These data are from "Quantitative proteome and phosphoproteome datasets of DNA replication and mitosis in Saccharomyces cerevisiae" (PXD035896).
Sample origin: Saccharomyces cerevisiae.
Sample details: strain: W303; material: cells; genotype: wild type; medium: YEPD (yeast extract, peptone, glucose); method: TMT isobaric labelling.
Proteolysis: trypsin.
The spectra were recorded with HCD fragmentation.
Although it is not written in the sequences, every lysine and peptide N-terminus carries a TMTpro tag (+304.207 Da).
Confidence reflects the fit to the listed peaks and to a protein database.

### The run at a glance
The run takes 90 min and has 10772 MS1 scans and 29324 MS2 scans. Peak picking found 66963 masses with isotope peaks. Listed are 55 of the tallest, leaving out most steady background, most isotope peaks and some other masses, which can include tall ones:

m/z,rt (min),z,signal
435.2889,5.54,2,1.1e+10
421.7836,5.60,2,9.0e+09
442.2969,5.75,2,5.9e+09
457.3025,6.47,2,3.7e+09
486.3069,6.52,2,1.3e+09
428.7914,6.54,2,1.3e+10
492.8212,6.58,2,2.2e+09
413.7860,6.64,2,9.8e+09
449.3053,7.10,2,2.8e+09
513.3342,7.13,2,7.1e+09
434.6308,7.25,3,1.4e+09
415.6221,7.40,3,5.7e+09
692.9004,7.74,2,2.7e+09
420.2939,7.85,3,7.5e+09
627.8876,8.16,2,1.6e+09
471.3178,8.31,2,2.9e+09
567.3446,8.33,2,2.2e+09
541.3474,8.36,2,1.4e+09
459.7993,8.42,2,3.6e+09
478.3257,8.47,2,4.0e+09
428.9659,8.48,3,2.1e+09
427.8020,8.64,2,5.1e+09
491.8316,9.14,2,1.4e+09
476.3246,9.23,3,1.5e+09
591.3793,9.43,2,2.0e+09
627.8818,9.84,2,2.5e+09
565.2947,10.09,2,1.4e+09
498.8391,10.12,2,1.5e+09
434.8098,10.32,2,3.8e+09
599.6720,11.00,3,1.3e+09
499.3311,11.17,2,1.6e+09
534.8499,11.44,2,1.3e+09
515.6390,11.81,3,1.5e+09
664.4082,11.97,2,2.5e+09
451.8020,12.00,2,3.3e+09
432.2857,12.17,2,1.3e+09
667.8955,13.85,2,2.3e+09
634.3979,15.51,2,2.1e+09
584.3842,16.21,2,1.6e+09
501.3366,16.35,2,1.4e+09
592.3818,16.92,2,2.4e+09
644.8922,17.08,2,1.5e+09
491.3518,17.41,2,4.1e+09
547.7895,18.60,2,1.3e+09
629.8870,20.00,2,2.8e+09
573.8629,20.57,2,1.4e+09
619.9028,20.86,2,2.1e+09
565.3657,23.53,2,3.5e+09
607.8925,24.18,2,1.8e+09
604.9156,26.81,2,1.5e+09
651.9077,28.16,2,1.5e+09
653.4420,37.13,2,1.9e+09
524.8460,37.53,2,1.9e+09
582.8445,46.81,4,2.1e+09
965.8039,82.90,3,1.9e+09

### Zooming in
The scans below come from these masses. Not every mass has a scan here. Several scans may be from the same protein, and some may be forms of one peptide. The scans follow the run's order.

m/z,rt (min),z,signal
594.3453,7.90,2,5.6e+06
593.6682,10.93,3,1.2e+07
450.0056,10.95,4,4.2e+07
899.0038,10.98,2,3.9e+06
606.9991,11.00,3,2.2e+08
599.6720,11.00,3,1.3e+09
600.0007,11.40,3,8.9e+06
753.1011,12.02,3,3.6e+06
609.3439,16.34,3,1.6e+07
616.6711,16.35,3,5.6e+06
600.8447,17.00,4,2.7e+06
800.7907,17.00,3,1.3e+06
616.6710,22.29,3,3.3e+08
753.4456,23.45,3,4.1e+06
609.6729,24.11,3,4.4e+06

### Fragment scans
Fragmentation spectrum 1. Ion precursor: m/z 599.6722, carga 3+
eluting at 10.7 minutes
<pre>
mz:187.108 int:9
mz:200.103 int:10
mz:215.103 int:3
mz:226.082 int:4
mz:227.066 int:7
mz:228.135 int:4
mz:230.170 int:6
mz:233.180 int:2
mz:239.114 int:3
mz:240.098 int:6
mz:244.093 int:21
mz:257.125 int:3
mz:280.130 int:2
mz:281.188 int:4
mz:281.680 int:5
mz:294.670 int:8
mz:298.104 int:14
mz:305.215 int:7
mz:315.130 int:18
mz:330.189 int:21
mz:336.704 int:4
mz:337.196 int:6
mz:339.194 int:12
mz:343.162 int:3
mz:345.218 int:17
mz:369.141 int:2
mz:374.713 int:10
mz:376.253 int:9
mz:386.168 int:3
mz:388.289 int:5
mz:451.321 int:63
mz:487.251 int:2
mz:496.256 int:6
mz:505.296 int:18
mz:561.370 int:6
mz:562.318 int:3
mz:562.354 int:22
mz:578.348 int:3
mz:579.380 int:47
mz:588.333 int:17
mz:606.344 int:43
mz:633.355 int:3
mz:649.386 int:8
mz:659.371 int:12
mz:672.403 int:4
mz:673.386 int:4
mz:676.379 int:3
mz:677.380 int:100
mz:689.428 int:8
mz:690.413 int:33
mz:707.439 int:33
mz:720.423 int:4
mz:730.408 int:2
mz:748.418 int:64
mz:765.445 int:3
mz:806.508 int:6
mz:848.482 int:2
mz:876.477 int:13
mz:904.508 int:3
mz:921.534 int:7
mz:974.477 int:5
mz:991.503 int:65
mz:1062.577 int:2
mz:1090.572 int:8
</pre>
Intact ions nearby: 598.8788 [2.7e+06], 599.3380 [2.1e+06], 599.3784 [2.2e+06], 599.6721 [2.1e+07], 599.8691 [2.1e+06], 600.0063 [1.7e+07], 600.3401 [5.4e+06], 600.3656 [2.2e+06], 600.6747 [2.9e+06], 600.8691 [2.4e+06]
Top candidate: AETAAQDVQQK, confident
Peak assignments:
<pre>
mz:187.108 int:9 internal DV-CO
mz:200.103 int:10 internal AQ
mz:215.103 int:3 internal DV
mz:226.082 int:4 n/a
mz:227.066 int:7 n/a
mz:228.135 int:4 internal VQ
mz:230.170 int:6 n/a
mz:233.180 int:2 n/a
mz:239.114 int:3 n/a
mz:240.098 int:6 n/a
mz:244.093 int:21 internal QD
mz:257.125 int:3 internal QQ
mz:280.130 int:2 n/a
mz:281.188 int:4 n/a
mz:281.680 int:5 y(2)-NH3++
mz:294.670 int:8 n/a
mz:298.104 int:14 n/a
mz:305.215 int:7 cleaved tag
mz:315.130 int:18 internal AQD
mz:330.189 int:21 n/a
mz:336.704 int:4 n/a
mz:337.196 int:6 n/a
mz:339.194 int:12 n/a
mz:343.162 int:3 internal QDV
mz:345.218 int:17 n/a
mz:369.141 int:2 n/a
mz:374.713 int:10 n/a
mz:376.253 int:9 b(1)
mz:386.168 int:3 internal AAQD
mz:388.289 int:5 n/a
mz:451.321 int:63 y(1)
mz:487.251 int:2 n/a
mz:496.256 int:6 n/a
mz:505.296 int:18 b(2)
mz:561.370 int:6 y(2)-H2O
mz:562.318 int:3 n/a
mz:562.354 int:22 y(2)-NH3
mz:578.348 int:3 a(3)
mz:579.380 int:47 y(2)
mz:588.333 int:17 b(3)-H2O
mz:606.344 int:43 b(3)
mz:633.355 int:3 n/a
mz:649.386 int:8 a(4)
mz:659.371 int:12 b(4)-H2O
mz:672.403 int:4 n/a
mz:673.386 int:4 n/a
mz:676.379 int:3 n/a
mz:677.380 int:100 b(4)
mz:689.428 int:8 y(3)-H2O
mz:690.413 int:33 y(3)-NH3
mz:707.439 int:33 y(3)
mz:720.423 int:4 a(5)
mz:730.408 int:2 b(5)-H2O
mz:748.418 int:64 b(5)
mz:765.445 int:3 n/a
mz:806.508 int:6 y(4)
mz:848.482 int:2 a(6)
mz:876.477 int:13 b(6)
mz:904.508 int:3 y(5)-NH3
mz:921.534 int:7 y(5)
mz:974.477 int:5 b(7)-NH3
mz:991.503 int:65 b(7)
mz:1062.577 int:2 a(8)
mz:1090.572 int:8 b(8)
</pre>

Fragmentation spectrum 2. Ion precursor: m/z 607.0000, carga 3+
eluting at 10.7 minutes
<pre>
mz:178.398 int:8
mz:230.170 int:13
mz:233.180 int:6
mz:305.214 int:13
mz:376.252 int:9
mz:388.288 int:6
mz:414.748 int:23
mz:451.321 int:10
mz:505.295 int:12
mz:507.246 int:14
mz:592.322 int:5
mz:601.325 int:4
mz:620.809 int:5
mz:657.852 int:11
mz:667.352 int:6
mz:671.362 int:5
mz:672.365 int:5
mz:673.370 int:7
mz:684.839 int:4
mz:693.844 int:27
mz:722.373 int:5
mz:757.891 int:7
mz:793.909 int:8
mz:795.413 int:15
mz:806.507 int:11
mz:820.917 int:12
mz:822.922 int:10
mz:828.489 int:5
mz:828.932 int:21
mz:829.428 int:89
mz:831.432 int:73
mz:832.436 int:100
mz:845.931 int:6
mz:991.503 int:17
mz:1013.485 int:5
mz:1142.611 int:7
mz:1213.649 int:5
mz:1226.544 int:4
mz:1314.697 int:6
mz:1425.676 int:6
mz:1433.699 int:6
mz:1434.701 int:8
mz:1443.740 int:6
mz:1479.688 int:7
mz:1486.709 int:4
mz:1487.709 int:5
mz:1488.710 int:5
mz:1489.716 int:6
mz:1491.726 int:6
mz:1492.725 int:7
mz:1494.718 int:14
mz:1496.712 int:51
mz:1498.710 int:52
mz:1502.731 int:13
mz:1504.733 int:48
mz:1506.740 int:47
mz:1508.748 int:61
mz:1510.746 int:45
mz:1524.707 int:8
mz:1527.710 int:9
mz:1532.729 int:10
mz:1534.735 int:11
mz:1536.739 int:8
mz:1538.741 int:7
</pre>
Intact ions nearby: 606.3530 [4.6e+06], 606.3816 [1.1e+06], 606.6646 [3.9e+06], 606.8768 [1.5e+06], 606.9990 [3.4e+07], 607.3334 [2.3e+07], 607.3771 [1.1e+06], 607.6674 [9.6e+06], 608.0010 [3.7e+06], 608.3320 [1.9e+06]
Top candidate: AETAAQDVQQK + a sodium ion in place of a proton (+21.982 Da) (site open), possible
Peak assignments:
<pre>
mz:178.398 int:8 n/a
mz:230.170 int:13 n/a
mz:233.180 int:6 n/a
mz:305.214 int:13 cleaved tag
mz:376.252 int:9 b(1)
mz:388.288 int:6 n/a
mz:414.748 int:23 n/a
mz:451.321 int:10 y(1)
mz:505.295 int:12 b(2)
mz:507.246 int:14 n/a
mz:592.322 int:5 n/a
mz:601.325 int:4 precursor-NH3+++
mz:620.809 int:5 n/a
mz:657.852 int:11 y(9)++
mz:667.352 int:6 n/a
mz:671.362 int:5 n/a
mz:672.365 int:5 n/a
mz:673.370 int:7 n/a
mz:684.839 int:4 n/a
mz:693.844 int:27 n/a
mz:722.373 int:5 y(10)++
mz:757.891 int:7 n/a
mz:793.909 int:8 n/a
mz:795.413 int:15 n/a
mz:806.507 int:11 y(4)
mz:820.917 int:12 n/a
mz:822.922 int:10 n/a
mz:828.489 int:5 n/a
mz:828.932 int:21 n/a
mz:829.428 int:89 n/a
mz:831.432 int:73 n/a
mz:832.436 int:100 n/a
mz:845.931 int:6 n/a
mz:991.503 int:17 n/a
mz:1013.485 int:5 b(7)
mz:1142.611 int:7 y(7)
mz:1213.649 int:5 y(8)
mz:1226.544 int:4 n/a
mz:1314.697 int:6 y(9)
mz:1425.676 int:6 n/a
mz:1433.699 int:6 n/a
mz:1434.701 int:8 n/a
mz:1443.740 int:6 y(10)
mz:1479.688 int:7 n/a
mz:1486.709 int:4 n/a
mz:1487.709 int:5 n/a
mz:1488.710 int:5 n/a
mz:1489.716 int:6 n/a
mz:1491.726 int:6 n/a
mz:1492.725 int:7 n/a
mz:1494.718 int:14 n/a
mz:1496.712 int:51 n/a
mz:1498.710 int:52 n/a
mz:1502.731 int:13 n/a
mz:1504.733 int:48 n/a
mz:1506.740 int:47 n/a
mz:1508.748 int:61 n/a
mz:1510.746 int:45 n/a
mz:1524.707 int:8 n/a
mz:1527.710 int:9 n/a
mz:1532.729 int:10 n/a
mz:1534.735 int:11 n/a
mz:1536.739 int:8 n/a
mz:1538.741 int:7 n/a
</pre>

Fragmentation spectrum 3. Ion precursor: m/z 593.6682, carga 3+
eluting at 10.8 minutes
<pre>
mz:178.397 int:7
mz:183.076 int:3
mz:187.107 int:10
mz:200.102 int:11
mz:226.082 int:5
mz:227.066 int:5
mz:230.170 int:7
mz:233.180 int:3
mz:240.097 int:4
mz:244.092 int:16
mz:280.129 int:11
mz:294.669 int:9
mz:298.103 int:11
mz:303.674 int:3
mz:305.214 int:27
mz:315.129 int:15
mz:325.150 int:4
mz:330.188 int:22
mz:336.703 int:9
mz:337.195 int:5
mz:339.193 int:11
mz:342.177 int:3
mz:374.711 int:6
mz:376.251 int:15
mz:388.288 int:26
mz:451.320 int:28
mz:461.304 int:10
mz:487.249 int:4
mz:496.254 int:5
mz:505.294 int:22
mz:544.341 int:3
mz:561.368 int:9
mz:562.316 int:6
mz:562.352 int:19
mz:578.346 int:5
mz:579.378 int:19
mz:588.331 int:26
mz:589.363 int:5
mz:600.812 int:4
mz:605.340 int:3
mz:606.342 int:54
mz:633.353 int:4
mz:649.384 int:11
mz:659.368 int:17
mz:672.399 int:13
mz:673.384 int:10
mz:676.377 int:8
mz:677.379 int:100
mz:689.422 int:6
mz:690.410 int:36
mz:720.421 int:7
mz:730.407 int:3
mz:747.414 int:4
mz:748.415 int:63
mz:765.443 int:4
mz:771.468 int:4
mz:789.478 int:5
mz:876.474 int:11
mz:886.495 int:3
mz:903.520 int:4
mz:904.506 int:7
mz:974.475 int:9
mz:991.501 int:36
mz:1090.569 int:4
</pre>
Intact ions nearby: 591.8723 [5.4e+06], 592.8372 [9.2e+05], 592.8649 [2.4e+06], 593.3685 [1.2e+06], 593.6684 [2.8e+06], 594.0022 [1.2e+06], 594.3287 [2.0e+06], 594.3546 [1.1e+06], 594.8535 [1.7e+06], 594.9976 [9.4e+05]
Top candidate: not identified

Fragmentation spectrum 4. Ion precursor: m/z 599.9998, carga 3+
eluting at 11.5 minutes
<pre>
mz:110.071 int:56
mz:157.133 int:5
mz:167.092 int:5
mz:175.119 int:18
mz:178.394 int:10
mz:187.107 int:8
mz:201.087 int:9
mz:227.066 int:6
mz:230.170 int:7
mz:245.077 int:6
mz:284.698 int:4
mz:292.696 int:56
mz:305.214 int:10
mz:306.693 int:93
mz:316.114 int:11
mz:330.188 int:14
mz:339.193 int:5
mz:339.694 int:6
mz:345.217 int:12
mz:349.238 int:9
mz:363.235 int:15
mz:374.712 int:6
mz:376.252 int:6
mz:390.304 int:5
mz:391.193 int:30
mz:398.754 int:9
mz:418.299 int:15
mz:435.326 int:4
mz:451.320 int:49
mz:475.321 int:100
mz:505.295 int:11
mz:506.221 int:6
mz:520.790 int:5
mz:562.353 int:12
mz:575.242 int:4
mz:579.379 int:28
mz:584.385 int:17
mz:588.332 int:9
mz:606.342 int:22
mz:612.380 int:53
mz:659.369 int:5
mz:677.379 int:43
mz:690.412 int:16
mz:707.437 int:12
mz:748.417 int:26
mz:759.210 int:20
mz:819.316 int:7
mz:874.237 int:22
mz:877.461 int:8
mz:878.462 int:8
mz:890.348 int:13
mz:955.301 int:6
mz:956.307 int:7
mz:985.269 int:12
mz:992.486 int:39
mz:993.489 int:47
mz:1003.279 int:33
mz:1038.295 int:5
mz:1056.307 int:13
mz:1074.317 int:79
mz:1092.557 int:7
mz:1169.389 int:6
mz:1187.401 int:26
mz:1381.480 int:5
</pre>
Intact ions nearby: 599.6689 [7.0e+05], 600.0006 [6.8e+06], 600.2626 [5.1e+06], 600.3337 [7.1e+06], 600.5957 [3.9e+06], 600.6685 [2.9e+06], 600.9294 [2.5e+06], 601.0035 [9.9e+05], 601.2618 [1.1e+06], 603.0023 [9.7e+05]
Compared with scan 1, this peptide measures about 0.98 Da heavier. Recurring here: that scan's b(1), b(2), b(3), b(4), b(5), y(1), y(2) and y(3). Shifted by that mass: scan 1's b(6) to 877.461, b(7) to 992.486.
Top candidate: AETAAQ[+0.9840]DVQQK, confident
Peak assignments:
<pre>
mz:110.071 int:56 n/a
mz:157.133 int:5 n/a
mz:167.092 int:5 n/a
mz:175.119 int:18 n/a
mz:178.394 int:10 n/a
mz:187.107 int:8 n/a
mz:201.087 int:9 n/a
mz:227.066 int:6 n/a
mz:230.170 int:7 n/a
mz:245.077 int:6 n/a
mz:284.698 int:4 n/a
mz:292.696 int:56 n/a
mz:305.214 int:10 cleaved tag
mz:306.693 int:93 n/a
mz:316.114 int:11 internal AQ[+0.9840]D
mz:330.188 int:14 n/a
mz:339.193 int:5 n/a
mz:339.694 int:6 n/a
mz:345.217 int:12 n/a
mz:349.238 int:9 n/a
mz:363.235 int:15 n/a
mz:374.712 int:6 n/a
mz:376.252 int:6 b(1)
mz:390.304 int:5 n/a
mz:391.193 int:30 n/a
mz:398.754 int:9 n/a
mz:418.299 int:15 n/a
mz:435.326 int:4 n/a
mz:451.320 int:49 y(1)
mz:475.321 int:100 n/a
mz:505.295 int:11 b(2)
mz:506.221 int:6 n/a
mz:520.790 int:5 n/a
mz:562.353 int:12 y(2)-NH3
mz:575.242 int:4 n/a
mz:579.379 int:28 y(2)
mz:584.385 int:17 n/a
mz:588.332 int:9 b(3)-H2O
mz:606.342 int:22 b(3)
mz:612.380 int:53 n/a
mz:659.369 int:5 b(4)-H2O
mz:677.379 int:43 b(4)
mz:690.412 int:16 y(3)-NH3
mz:707.437 int:12 y(3)
mz:748.417 int:26 b(5)
mz:759.210 int:20 n/a
mz:819.316 int:7 n/a
mz:874.237 int:22 n/a
mz:877.461 int:8 b(6)
mz:878.462 int:8 b(6) isotope
mz:890.348 int:13 n/a
mz:955.301 int:6 n/a
mz:956.307 int:7 n/a
mz:985.269 int:12 n/a
mz:992.486 int:39 b(7)
mz:993.489 int:47 b(7) isotope
mz:1003.279 int:33 n/a
mz:1038.295 int:5 n/a
mz:1056.307 int:13 n/a
mz:1074.317 int:79 n/a
mz:1092.557 int:7 n/a
mz:1169.389 int:6 n/a
mz:1187.401 int:26 n/a
mz:1381.480 int:5 n/a
</pre>

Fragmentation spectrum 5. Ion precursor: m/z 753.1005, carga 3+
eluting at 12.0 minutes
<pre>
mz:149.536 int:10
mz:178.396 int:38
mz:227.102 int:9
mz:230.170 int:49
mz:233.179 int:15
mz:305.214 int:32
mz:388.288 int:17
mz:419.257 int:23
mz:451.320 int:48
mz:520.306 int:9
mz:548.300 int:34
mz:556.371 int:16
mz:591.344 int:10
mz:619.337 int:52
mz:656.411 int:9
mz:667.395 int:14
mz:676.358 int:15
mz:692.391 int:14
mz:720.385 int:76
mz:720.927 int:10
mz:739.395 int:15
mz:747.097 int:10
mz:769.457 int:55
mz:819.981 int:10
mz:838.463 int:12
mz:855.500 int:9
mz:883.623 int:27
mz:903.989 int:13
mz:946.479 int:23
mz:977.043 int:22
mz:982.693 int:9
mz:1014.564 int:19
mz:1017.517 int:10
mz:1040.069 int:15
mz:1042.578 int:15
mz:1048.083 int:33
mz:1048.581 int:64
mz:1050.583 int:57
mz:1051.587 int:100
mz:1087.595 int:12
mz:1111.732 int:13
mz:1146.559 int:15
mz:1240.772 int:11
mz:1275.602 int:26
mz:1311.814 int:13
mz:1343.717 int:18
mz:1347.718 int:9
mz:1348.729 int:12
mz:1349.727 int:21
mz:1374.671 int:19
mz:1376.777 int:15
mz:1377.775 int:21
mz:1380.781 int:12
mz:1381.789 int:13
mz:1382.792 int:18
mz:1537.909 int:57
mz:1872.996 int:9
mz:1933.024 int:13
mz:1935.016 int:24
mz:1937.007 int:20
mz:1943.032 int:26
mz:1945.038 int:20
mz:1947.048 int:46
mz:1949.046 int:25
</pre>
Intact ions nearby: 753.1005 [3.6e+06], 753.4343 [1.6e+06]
Top candidate: NEATPEAEQ[+0.9840]VKK, confident
Peak assignments:
<pre>
mz:149.536 int:10 n/a
mz:178.396 int:38 n/a
mz:227.102 int:9 internal PE
mz:230.170 int:49 n/a
mz:233.179 int:15 n/a
mz:305.214 int:32 cleaved tag
mz:388.288 int:17 n/a
mz:419.257 int:23 b(1)
mz:451.320 int:48 y(1)
mz:520.306 int:9 a(2)
mz:548.300 int:34 b(2)
mz:556.371 int:16 y(4)++
mz:591.344 int:10 a(3)
mz:619.337 int:52 b(3)
mz:656.411 int:9 y(6)++
mz:667.395 int:14 n/a
mz:676.358 int:15 n/a
mz:692.391 int:14 a(4)
mz:720.385 int:76 b(4)
mz:720.927 int:10 y(7)++
mz:739.395 int:15 n/a
mz:747.097 int:10 precursor-H2O+++
mz:769.457 int:55 y(8)++
mz:819.981 int:10 y(9)++
mz:838.463 int:12 n/a
mz:855.500 int:9 y(10)++
mz:883.623 int:27 y(2)
mz:903.989 int:13 b(11)++
mz:946.479 int:23 b(6)
mz:977.043 int:22 n/a
mz:982.693 int:9 y(3)
mz:1014.564 int:19 n/a
mz:1017.517 int:10 b(7)
mz:1040.069 int:15 n/a
mz:1042.578 int:15 n/a
mz:1048.083 int:33 n/a
mz:1048.581 int:64 n/a
mz:1050.583 int:57 n/a
mz:1051.587 int:100 n/a
mz:1087.595 int:12 n/a
mz:1111.732 int:13 y(4)
mz:1146.559 int:15 b(8)
mz:1240.772 int:11 y(5)
mz:1275.602 int:26 b(9)
mz:1311.814 int:13 y(6)
mz:1343.717 int:18 n/a
mz:1347.718 int:9 n/a
mz:1348.729 int:12 n/a
mz:1349.727 int:21 n/a
mz:1374.671 int:19 b(10)
mz:1376.777 int:15 n/a
mz:1377.775 int:21 n/a
mz:1380.781 int:12 n/a
mz:1381.789 int:13 n/a
mz:1382.792 int:18 n/a
mz:1537.909 int:57 y(8)
mz:1872.996 int:9 n/a
mz:1933.024 int:13 n/a
mz:1935.016 int:24 n/a
mz:1937.007 int:20 n/a
mz:1943.032 int:26 n/a
mz:1945.038 int:20 n/a
mz:1947.048 int:46 n/a
mz:1949.046 int:25 n/a
</pre>

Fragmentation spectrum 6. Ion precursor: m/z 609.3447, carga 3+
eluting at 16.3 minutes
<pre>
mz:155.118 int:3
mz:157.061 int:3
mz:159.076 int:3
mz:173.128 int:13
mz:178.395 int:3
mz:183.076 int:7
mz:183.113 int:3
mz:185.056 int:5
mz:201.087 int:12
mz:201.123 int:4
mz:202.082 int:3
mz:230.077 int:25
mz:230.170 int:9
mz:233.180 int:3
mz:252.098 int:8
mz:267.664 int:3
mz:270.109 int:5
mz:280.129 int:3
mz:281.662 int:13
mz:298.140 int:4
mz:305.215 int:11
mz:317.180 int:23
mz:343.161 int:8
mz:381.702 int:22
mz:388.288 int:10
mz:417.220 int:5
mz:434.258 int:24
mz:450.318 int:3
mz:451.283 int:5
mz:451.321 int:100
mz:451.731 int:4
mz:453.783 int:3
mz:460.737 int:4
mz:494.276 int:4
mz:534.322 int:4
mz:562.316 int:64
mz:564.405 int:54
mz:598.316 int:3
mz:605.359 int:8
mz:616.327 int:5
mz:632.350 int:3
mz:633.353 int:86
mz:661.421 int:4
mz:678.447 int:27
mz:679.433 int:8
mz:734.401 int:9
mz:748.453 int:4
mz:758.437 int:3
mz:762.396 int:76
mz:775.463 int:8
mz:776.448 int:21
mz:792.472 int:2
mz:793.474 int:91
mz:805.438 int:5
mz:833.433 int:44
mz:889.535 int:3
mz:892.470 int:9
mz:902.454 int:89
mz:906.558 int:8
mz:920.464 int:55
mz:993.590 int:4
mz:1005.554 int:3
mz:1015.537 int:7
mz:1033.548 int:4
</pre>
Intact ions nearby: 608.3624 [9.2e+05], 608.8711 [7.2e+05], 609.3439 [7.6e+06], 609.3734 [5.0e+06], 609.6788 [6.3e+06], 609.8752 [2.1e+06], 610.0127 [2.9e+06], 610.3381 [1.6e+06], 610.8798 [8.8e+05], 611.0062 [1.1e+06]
Top candidate: EQAEASIDNLK, confident
Peak assignments:
<pre>
mz:155.118 int:3 n/a
mz:157.061 int:3 n/a
mz:159.076 int:3 internal AS
mz:173.128 int:13 internal SI-CO
mz:178.395 int:3 n/a
mz:183.076 int:7 internal AE-H2O
mz:183.113 int:3 internal SI-H2O
mz:185.056 int:5 n/a
mz:201.087 int:12 internal AE
mz:201.123 int:4 internal SI
mz:202.082 int:3 internal DN-CO
mz:230.077 int:25 internal DN
mz:230.170 int:9 n/a
mz:233.180 int:3 n/a
mz:252.098 int:8 n/a
mz:267.664 int:3 n/a
mz:270.109 int:5 n/a
mz:280.129 int:3 n/a
mz:281.662 int:13 n/a
mz:298.140 int:4 n/a
mz:305.215 int:11 cleaved tag
mz:317.180 int:23 n/a
mz:343.161 int:8 internal IDN
mz:381.702 int:22 n/a
mz:388.288 int:10 n/a
mz:417.220 int:5 n/a
mz:434.258 int:24 b(1)
mz:450.318 int:3 n/a
mz:451.283 int:5 n/a
mz:451.321 int:100 y(1)
mz:451.731 int:4 n/a
mz:453.783 int:3 y(5)++
mz:460.737 int:4 n/a
mz:494.276 int:4 n/a
mz:534.322 int:4 a(2)
mz:562.316 int:64 b(2)
mz:564.405 int:54 y(2)
mz:598.316 int:3 n/a
mz:605.359 int:8 a(3)
mz:616.327 int:5 b(3)-NH3
mz:632.350 int:3 n/a
mz:633.353 int:86 b(3)
mz:661.421 int:4 y(3)-NH3
mz:678.447 int:27 y(3)
mz:679.433 int:8 n/a
mz:734.401 int:9 a(4)
mz:748.453 int:4 n/a
mz:758.437 int:3 n/a
mz:762.396 int:76 b(4)
mz:775.463 int:8 y(4)-H2O
mz:776.448 int:21 y(4)-NH3
mz:792.472 int:2 n/a
mz:793.474 int:91 y(4)
mz:805.438 int:5 a(5)
mz:833.433 int:44 b(5)
mz:889.535 int:3 y(5)-NH3
mz:892.470 int:9 a(6)
mz:902.454 int:89 b(6)-H2O
mz:906.558 int:8 y(5)
mz:920.464 int:55 b(6)
mz:993.590 int:4 y(6)
mz:1005.554 int:3 a(7)
mz:1015.537 int:7 b(7)-H2O
mz:1033.548 int:4 b(7)
</pre>

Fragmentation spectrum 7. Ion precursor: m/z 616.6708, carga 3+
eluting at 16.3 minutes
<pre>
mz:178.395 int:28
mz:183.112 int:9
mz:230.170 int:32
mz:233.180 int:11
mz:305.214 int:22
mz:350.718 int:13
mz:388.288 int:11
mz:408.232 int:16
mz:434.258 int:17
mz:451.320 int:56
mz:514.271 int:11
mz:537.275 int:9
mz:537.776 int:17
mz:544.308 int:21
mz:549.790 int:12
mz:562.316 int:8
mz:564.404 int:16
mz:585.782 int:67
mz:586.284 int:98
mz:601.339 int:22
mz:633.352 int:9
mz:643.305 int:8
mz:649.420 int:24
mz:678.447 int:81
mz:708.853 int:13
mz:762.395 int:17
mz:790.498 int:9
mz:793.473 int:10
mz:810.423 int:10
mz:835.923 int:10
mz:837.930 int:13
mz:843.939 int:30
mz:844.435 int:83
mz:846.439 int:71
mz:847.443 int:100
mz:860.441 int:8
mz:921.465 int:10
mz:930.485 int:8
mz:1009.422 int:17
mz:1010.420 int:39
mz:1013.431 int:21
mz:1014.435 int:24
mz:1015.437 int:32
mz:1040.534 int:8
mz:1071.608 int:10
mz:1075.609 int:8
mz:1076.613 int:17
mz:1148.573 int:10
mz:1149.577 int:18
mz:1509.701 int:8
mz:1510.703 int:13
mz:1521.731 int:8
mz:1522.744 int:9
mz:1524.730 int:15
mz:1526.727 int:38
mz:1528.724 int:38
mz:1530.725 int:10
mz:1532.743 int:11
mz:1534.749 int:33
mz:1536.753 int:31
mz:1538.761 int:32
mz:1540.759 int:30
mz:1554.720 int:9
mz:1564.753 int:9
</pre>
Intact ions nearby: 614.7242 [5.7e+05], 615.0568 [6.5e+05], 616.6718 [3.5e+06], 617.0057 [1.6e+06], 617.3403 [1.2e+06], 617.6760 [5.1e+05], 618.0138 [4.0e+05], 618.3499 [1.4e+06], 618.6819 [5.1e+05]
Relative to scan 6, this peptide measures about 21.98 Da heavier. The peaks in common include scan 6's b(1), b(2), b(3), b(4), y(1), y(2) and y(3).
Top candidate: EQAEASIDNLK with a sodium ion in place of a proton (+21.982 Da); the site is not settled, probable
Peak assignments:
<pre>
mz:178.395 int:28 n/a
mz:183.112 int:9 n/a
mz:230.170 int:32 n/a
mz:233.180 int:11 n/a
mz:305.214 int:22 cleaved tag
mz:350.718 int:13 n/a
mz:388.288 int:11 n/a
mz:408.232 int:16 y(4)++
mz:434.258 int:17 b(1)
mz:451.320 int:56 y(1)
mz:514.271 int:11 n/a
mz:537.275 int:9 n/a
mz:537.776 int:17 n/a
mz:544.308 int:21 b(2)-H2O
mz:549.790 int:12 n/a
mz:562.316 int:8 b(2)
mz:564.404 int:16 y(2)
mz:585.782 int:67 n/a
mz:586.284 int:98 n/a
mz:601.339 int:22 n/a
mz:633.352 int:9 b(3)
mz:643.305 int:8 n/a
mz:649.420 int:24 n/a
mz:678.447 int:81 y(3)
mz:708.853 int:13 n/a
mz:762.395 int:17 b(4)
mz:790.498 int:9 n/a
mz:793.473 int:10 n/a
mz:810.423 int:10 n/a
mz:835.923 int:10 n/a
mz:837.930 int:13 n/a
mz:843.939 int:30 n/a
mz:844.435 int:83 n/a
mz:846.439 int:71 n/a
mz:847.443 int:100 n/a
mz:860.441 int:8 n/a
mz:921.465 int:10 n/a
mz:930.485 int:8 n/a
mz:1009.422 int:17 n/a
mz:1010.420 int:39 n/a
mz:1013.431 int:21 n/a
mz:1014.435 int:24 n/a
mz:1015.437 int:32 n/a
mz:1040.534 int:8 n/a
mz:1071.608 int:10 n/a
mz:1075.609 int:8 n/a
mz:1076.613 int:17 n/a
mz:1148.573 int:10 n/a
mz:1149.577 int:18 n/a
mz:1509.701 int:8 n/a
mz:1510.703 int:13 n/a
mz:1521.731 int:8 n/a
mz:1522.744 int:9 n/a
mz:1524.730 int:15 n/a
mz:1526.727 int:38 n/a
mz:1528.724 int:38 n/a
mz:1530.725 int:10 n/a
mz:1532.743 int:11 n/a
mz:1534.749 int:33 n/a
mz:1536.753 int:31 n/a
mz:1538.761 int:32 n/a
mz:1540.759 int:30 n/a
mz:1554.720 int:9 n/a
mz:1564.753 int:9 n/a
</pre>

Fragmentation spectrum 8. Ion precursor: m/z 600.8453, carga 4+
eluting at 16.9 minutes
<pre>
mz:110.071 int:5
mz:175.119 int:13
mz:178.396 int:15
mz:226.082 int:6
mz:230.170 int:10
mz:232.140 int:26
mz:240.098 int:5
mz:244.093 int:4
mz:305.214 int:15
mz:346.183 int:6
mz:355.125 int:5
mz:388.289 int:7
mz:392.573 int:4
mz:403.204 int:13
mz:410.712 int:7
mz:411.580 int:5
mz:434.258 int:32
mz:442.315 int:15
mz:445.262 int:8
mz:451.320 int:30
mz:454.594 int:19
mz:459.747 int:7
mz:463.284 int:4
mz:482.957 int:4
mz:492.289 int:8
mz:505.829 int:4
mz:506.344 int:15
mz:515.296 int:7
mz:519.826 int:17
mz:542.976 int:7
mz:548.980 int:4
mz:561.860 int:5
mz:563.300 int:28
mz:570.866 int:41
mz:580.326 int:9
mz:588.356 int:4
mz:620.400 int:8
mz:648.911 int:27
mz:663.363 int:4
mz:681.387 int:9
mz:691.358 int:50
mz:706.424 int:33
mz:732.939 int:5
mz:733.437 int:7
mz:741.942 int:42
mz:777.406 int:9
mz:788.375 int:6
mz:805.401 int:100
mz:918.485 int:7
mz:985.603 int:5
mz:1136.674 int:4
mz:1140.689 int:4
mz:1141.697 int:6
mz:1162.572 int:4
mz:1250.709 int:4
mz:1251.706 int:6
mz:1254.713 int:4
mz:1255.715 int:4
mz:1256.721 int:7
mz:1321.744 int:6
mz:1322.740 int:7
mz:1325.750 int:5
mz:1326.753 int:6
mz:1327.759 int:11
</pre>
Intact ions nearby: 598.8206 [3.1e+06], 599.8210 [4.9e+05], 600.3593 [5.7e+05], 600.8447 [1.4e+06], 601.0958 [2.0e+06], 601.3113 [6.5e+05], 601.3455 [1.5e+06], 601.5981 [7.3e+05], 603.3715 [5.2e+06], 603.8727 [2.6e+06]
Top candidate: EEQNIADGVEQKK, confident
Peak assignments:
<pre>
mz:110.071 int:5 n/a
mz:175.119 int:13 n/a
mz:178.396 int:15 n/a
mz:226.082 int:6 n/a
mz:230.170 int:10 n/a
mz:232.140 int:26 n/a
mz:240.098 int:5 n/a
mz:244.093 int:4 internal ADG
mz:305.214 int:15 cleaved tag
mz:346.183 int:6 n/a
mz:355.125 int:5 n/a
mz:388.289 int:7 n/a
mz:392.573 int:4 n/a
mz:403.204 int:13 n/a
mz:410.712 int:7 n/a
mz:411.580 int:5 n/a
mz:434.258 int:32 b(1)
mz:442.315 int:15 y(2)++
mz:445.262 int:8 n/a
mz:451.320 int:30 y(1)
mz:454.594 int:19 n/a
mz:459.747 int:7 n/a
mz:463.284 int:4 n/a
mz:482.957 int:4 n/a
mz:492.289 int:8 n/a
mz:505.829 int:4 n/a
mz:506.344 int:15 y(3)++
mz:515.296 int:7 n/a
mz:519.826 int:17 n/a
mz:542.976 int:7 n/a
mz:548.980 int:4 n/a
mz:561.860 int:5 y(4)-H2O++
mz:563.300 int:28 b(2)
mz:570.866 int:41 y(4)++
mz:580.326 int:9 n/a
mz:588.356 int:4 n/a
mz:620.400 int:8 y(5)++
mz:648.911 int:27 y(6)++
mz:663.363 int:4 a(3)
mz:681.387 int:9 n/a
mz:691.358 int:50 b(3)
mz:706.424 int:33 y(7)++
mz:732.939 int:5 y(8)-H2O++
mz:733.437 int:7 y(8)-H2O++ isotope
mz:741.942 int:42 y(8)++
mz:777.406 int:9 a(4)
mz:788.375 int:6 b(4)-NH3
mz:805.401 int:100 b(4)
mz:918.485 int:7 b(5)
mz:985.603 int:5 n/a
mz:1136.674 int:4 n/a
mz:1140.689 int:4 n/a
mz:1141.697 int:6 n/a
mz:1162.572 int:4 n/a
mz:1250.709 int:4 n/a
mz:1251.706 int:6 n/a
mz:1254.713 int:4 n/a
mz:1255.715 int:4 n/a
mz:1256.721 int:7 n/a
mz:1321.744 int:6 n/a
mz:1322.740 int:7 n/a
mz:1325.750 int:5 n/a
mz:1326.753 int:6 n/a
mz:1327.759 int:11 n/a
</pre>

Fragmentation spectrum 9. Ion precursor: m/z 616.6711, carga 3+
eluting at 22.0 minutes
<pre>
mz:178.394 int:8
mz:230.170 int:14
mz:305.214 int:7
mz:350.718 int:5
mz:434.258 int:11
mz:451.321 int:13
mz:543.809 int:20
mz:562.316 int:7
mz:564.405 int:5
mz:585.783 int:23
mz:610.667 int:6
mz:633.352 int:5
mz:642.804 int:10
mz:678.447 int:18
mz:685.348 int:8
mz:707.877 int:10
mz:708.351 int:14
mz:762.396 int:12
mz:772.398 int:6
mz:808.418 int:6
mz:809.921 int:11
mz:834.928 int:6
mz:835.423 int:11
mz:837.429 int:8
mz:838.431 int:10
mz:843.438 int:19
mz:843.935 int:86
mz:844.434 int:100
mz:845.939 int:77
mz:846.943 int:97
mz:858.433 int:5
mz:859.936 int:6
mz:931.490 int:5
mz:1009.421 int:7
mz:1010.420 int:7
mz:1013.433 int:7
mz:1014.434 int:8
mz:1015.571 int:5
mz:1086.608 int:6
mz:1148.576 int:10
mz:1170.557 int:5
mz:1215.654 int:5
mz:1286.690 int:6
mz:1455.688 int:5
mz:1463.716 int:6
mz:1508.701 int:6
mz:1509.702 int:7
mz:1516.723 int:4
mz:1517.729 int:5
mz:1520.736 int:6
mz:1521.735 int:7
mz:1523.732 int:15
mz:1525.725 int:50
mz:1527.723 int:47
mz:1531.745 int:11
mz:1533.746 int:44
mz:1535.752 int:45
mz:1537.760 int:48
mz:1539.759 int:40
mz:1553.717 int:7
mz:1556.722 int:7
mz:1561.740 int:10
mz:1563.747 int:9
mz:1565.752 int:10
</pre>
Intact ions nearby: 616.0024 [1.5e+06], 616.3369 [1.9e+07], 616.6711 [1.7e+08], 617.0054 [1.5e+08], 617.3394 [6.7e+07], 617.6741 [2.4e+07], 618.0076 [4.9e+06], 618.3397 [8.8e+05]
Top candidate: EQAEASIDNLK, carrying a sodium ion in place of a proton (+21.982 Da) at an undetermined site, possible
Peak assignments:
<pre>
mz:178.394 int:8 n/a
mz:230.170 int:14 n/a
mz:305.214 int:7 cleaved tag
mz:350.718 int:5 n/a
mz:434.258 int:11 b(1)
mz:451.321 int:13 y(1)
mz:543.809 int:20 y(7)++
mz:562.316 int:7 b(2)
mz:564.405 int:5 y(2)
mz:585.783 int:23 n/a
mz:610.667 int:6 precursor-H2O+++
mz:633.352 int:5 b(3)
mz:642.804 int:10 n/a
mz:678.447 int:18 y(3)
mz:685.348 int:8 n/a
mz:707.877 int:10 y(10)++
mz:708.351 int:14 n/a
mz:762.396 int:12 b(4)
mz:772.398 int:6 n/a
mz:808.418 int:6 n/a
mz:809.921 int:11 n/a
mz:834.928 int:6 n/a
mz:835.423 int:11 n/a
mz:837.429 int:8 n/a
mz:838.431 int:10 n/a
mz:843.438 int:19 n/a
mz:843.935 int:86 n/a
mz:844.434 int:100 n/a
mz:845.939 int:77 n/a
mz:846.943 int:97 n/a
mz:858.433 int:5 n/a
mz:859.936 int:6 n/a
mz:931.490 int:5 n/a
mz:1009.421 int:7 n/a
mz:1010.420 int:7 n/a
mz:1013.433 int:7 n/a
mz:1014.434 int:8 n/a
mz:1015.571 int:5 y(6)
mz:1086.608 int:6 y(7)
mz:1148.576 int:10 n/a
mz:1170.557 int:5 b(8)
mz:1215.654 int:5 y(8)
mz:1286.690 int:6 y(9)
mz:1455.688 int:5 n/a
mz:1463.716 int:6 n/a
mz:1508.701 int:6 n/a
mz:1509.702 int:7 n/a
mz:1516.723 int:4 n/a
mz:1517.729 int:5 n/a
mz:1520.736 int:6 n/a
mz:1521.735 int:7 n/a
mz:1523.732 int:15 n/a
mz:1525.725 int:50 n/a
mz:1527.723 int:47 n/a
mz:1531.745 int:11 n/a
mz:1533.746 int:44 n/a
mz:1535.752 int:45 n/a
mz:1537.760 int:48 n/a
mz:1539.759 int:40 n/a
mz:1553.717 int:7 n/a
mz:1556.722 int:7 n/a
mz:1561.740 int:10 n/a
mz:1563.747 int:9 n/a
mz:1565.752 int:10 n/a
</pre>

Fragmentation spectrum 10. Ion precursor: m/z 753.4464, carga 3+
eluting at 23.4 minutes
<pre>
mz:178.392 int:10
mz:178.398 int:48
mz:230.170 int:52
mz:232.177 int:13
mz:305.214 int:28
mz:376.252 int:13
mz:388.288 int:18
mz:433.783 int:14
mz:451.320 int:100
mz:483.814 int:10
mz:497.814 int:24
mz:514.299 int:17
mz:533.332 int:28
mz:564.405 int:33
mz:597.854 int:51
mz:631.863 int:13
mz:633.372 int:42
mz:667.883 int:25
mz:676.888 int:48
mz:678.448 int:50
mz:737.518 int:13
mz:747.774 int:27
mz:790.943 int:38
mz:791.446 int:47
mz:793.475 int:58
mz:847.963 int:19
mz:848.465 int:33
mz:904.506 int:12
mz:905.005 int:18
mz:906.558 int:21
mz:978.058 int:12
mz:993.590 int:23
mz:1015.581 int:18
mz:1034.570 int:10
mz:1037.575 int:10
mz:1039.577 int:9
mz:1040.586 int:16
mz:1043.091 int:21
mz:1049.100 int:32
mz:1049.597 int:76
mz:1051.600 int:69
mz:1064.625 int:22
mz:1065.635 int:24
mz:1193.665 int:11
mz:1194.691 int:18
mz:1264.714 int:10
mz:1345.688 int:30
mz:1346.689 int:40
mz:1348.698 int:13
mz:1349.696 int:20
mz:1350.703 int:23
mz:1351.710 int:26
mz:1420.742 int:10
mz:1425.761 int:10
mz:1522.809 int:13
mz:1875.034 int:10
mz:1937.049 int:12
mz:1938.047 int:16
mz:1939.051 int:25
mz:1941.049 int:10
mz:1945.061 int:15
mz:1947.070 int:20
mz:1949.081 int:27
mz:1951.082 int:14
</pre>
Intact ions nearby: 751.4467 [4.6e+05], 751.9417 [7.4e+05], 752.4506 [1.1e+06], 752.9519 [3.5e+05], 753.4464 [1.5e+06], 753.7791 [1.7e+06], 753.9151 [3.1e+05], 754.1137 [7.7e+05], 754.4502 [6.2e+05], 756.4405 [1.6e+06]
Compared with scan 6, this peptide measures about 432.31 Da heavier. The peaks in common include that scan's y(1), y(2), y(3), y(4), y(5) and y(6). Shifted by that mass: that scan's b(4) to 1194.691 (b(5) here).
Top candidate: KEQAEASIDNLK, confident
Peak assignments:
<pre>
mz:178.392 int:10 n/a
mz:178.398 int:48 n/a
mz:230.170 int:52 n/a
mz:232.177 int:13 n/a
mz:305.214 int:28 cleaved tag
mz:376.252 int:13 n/a
mz:388.288 int:18 n/a
mz:433.783 int:14 b(2)++
mz:451.320 int:100 y(1)
mz:483.814 int:10 n/a
mz:497.814 int:24 b(3)++
mz:514.299 int:17 n/a
mz:533.332 int:28 b(4)++
mz:564.405 int:33 y(2)
mz:597.854 int:51 b(5)++
mz:631.863 int:13 n/a
mz:633.372 int:42 b(6)++
mz:667.883 int:25 b(7)-H2O++
mz:676.888 int:48 b(7)++
mz:678.448 int:50 y(3)
mz:737.518 int:13 b(1)
mz:747.774 int:27 precursor-NH3+++
mz:790.943 int:38 b(9)++
mz:791.446 int:47 b(9)++ isotope
mz:793.475 int:58 y(4)
mz:847.963 int:19 b(10)++
mz:848.465 int:33 b(10)++ isotope
mz:904.506 int:12 b(11)++
mz:905.005 int:18 b(11)++ isotope
mz:906.558 int:21 y(5)
mz:978.058 int:12 n/a
mz:993.590 int:23 y(6)
mz:1015.581 int:18 n/a
mz:1034.570 int:10 n/a
mz:1037.575 int:10 n/a
mz:1039.577 int:9 n/a
mz:1040.586 int:16 n/a
mz:1043.091 int:21 n/a
mz:1049.100 int:32 n/a
mz:1049.597 int:76 n/a
mz:1051.600 int:69 n/a
mz:1064.625 int:22 y(7)
mz:1065.635 int:24 y(7) isotope
mz:1193.665 int:11 y(8)
mz:1194.691 int:18 b(5)
mz:1264.714 int:10 y(9)
mz:1345.688 int:30 n/a
mz:1346.689 int:40 n/a
mz:1348.698 int:13 n/a
mz:1349.696 int:20 n/a
mz:1350.703 int:23 n/a
mz:1351.710 int:26 n/a
mz:1420.742 int:10 n/a
mz:1425.761 int:10 n/a
mz:1522.809 int:13 n/a
mz:1875.034 int:10 n/a
mz:1937.049 int:12 n/a
mz:1938.047 int:16 n/a
mz:1939.051 int:25 n/a
mz:1941.049 int:10 n/a
mz:1945.061 int:15 n/a
mz:1947.070 int:20 n/a
mz:1949.081 int:27 n/a
mz:1951.082 int:14 n/a
</pre>

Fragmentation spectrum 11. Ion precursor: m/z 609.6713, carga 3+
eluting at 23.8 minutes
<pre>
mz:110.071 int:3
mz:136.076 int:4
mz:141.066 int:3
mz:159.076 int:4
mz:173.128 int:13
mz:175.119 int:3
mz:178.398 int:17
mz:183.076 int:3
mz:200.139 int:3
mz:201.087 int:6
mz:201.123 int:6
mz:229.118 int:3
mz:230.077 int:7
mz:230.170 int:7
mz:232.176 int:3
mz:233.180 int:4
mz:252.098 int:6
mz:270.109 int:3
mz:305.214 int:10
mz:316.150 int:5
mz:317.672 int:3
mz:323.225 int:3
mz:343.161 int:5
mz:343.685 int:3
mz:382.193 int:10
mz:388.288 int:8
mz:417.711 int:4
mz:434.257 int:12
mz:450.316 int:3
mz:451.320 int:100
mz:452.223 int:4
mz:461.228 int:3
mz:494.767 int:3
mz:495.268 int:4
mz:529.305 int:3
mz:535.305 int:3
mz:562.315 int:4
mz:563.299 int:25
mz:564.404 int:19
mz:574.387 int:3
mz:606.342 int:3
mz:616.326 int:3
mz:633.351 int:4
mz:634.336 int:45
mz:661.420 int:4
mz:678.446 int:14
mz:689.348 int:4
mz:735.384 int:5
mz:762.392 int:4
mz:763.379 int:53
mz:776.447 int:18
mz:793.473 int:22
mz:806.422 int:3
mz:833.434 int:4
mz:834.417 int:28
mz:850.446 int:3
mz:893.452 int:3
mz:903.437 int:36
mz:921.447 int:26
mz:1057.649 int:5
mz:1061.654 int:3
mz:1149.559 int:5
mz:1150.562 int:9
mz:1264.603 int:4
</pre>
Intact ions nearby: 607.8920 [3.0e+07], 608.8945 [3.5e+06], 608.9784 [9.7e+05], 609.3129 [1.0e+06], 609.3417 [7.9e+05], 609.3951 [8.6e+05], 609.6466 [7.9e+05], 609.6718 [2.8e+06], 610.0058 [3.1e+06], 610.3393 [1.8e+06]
Compared with scan 6, the neutral mass is about 0.98 Da heavier. Recurring here: that scan's b(1), y(1), y(2), y(3) and y(4). Shifted by that mass: scan 6's b(2) to 563.299, b(3) to 634.336, b(4) to 763.379, b(5) to 834.417, b(6) to 921.447.
Top candidate: EQ[+0.9840]AEASIDNLK, confident
Peak assignments:
<pre>
mz:110.071 int:3 n/a
mz:136.076 int:4 n/a
mz:141.066 int:3 internal AS-H2O
mz:159.076 int:4 internal AS
mz:173.128 int:13 internal SI-CO
mz:175.119 int:3 n/a
mz:178.398 int:17 n/a
mz:183.076 int:3 n/a
mz:200.139 int:3 n/a
mz:201.087 int:6 internal Q[+0.9840]A
mz:201.123 int:6 internal SI
mz:229.118 int:3 internal ID
mz:230.077 int:7 internal DN
mz:230.170 int:7 n/a
mz:232.176 int:3 n/a
mz:233.180 int:4 n/a
mz:252.098 int:6 n/a
mz:270.109 int:3 n/a
mz:305.214 int:10 cleaved tag
mz:316.150 int:5 internal SID
mz:317.672 int:3 n/a
mz:323.225 int:3 n/a
mz:343.161 int:5 internal IDN
mz:343.685 int:3 n/a
mz:382.193 int:10 n/a
mz:388.288 int:8 n/a
mz:417.711 int:4 n/a
mz:434.257 int:12 b(1)
mz:450.316 int:3 n/a
mz:451.320 int:100 y(1)
mz:452.223 int:4 n/a
mz:461.228 int:3 n/a
mz:494.767 int:3 n/a
mz:495.268 int:4 n/a
mz:529.305 int:3 n/a
mz:535.305 int:3 a(2)
mz:562.315 int:4 n/a
mz:563.299 int:25 b(2)
mz:564.404 int:19 y(2)
mz:574.387 int:3 n/a
mz:606.342 int:3 a(3)
mz:616.326 int:3 b(3)-H2O
mz:633.351 int:4 n/a
mz:634.336 int:45 b(3)
mz:661.420 int:4 y(3)-NH3
mz:678.446 int:14 y(3)
mz:689.348 int:4 n/a
mz:735.384 int:5 a(4)
mz:762.392 int:4 n/a
mz:763.379 int:53 b(4)
mz:776.447 int:18 y(4)-NH3
mz:793.473 int:22 y(4)
mz:806.422 int:3 a(5)
mz:833.434 int:4 n/a
mz:834.417 int:28 b(5)
mz:850.446 int:3 n/a
mz:893.452 int:3 a(6)
mz:903.437 int:36 b(6)-H2O
mz:921.447 int:26 b(6)
mz:1057.649 int:5 n/a
mz:1061.654 int:3 n/a
mz:1149.559 int:5 b(8)
mz:1150.562 int:9 n/a
mz:1264.603 int:4 n/a
</pre>

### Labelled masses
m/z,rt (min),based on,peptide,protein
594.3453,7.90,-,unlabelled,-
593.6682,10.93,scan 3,unlabelled,-
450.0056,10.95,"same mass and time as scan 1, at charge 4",AETAAQDVQQK,ZEO1
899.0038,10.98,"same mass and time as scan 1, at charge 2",AETAAQDVQQK,ZEO1
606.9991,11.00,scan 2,"AETAAQDVQQK, carrying a sodium ion in place of a proton (+21.982 Da) at an undetermined site (only a guess)","ZEO1, if the peptide is right"
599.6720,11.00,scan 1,AETAAQDVQQK,ZEO1
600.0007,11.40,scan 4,AETAAQ[+0.9840]DVQQK,ZEO1
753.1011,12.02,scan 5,NEATPEAEQ[+0.9840]VKK,ZEO1
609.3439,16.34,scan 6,EQAEASIDNLK,ZEO1
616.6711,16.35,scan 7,"EQAEASIDNLK and a sodium ion in place of a proton (+21.982 Da), position not fixed by the fragments",ZEO1
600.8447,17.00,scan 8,EEQNIADGVEQKK,ZEO1
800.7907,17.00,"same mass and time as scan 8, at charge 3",EEQNIADGVEQKK,ZEO1
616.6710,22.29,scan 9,"EQAEASIDNLK, carrying a sodium ion in place of a proton (+21.982 Da) at an undetermined site (only a guess)","ZEO1, if the peptide is right"
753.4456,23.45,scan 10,KEQAEASIDNLK,ZEO1
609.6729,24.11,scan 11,EQ[+0.9840]AEASIDNLK,ZEO1

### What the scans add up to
- Scans 1, 4, 5, 6, 7, 8, 10 and 11: 5 peptides of Protein ZEO1 (ZEO1, Q08245). These scans cover residues 8-18 and 34-70 of its 113 residues. Scans 2 and 9 may belong here too.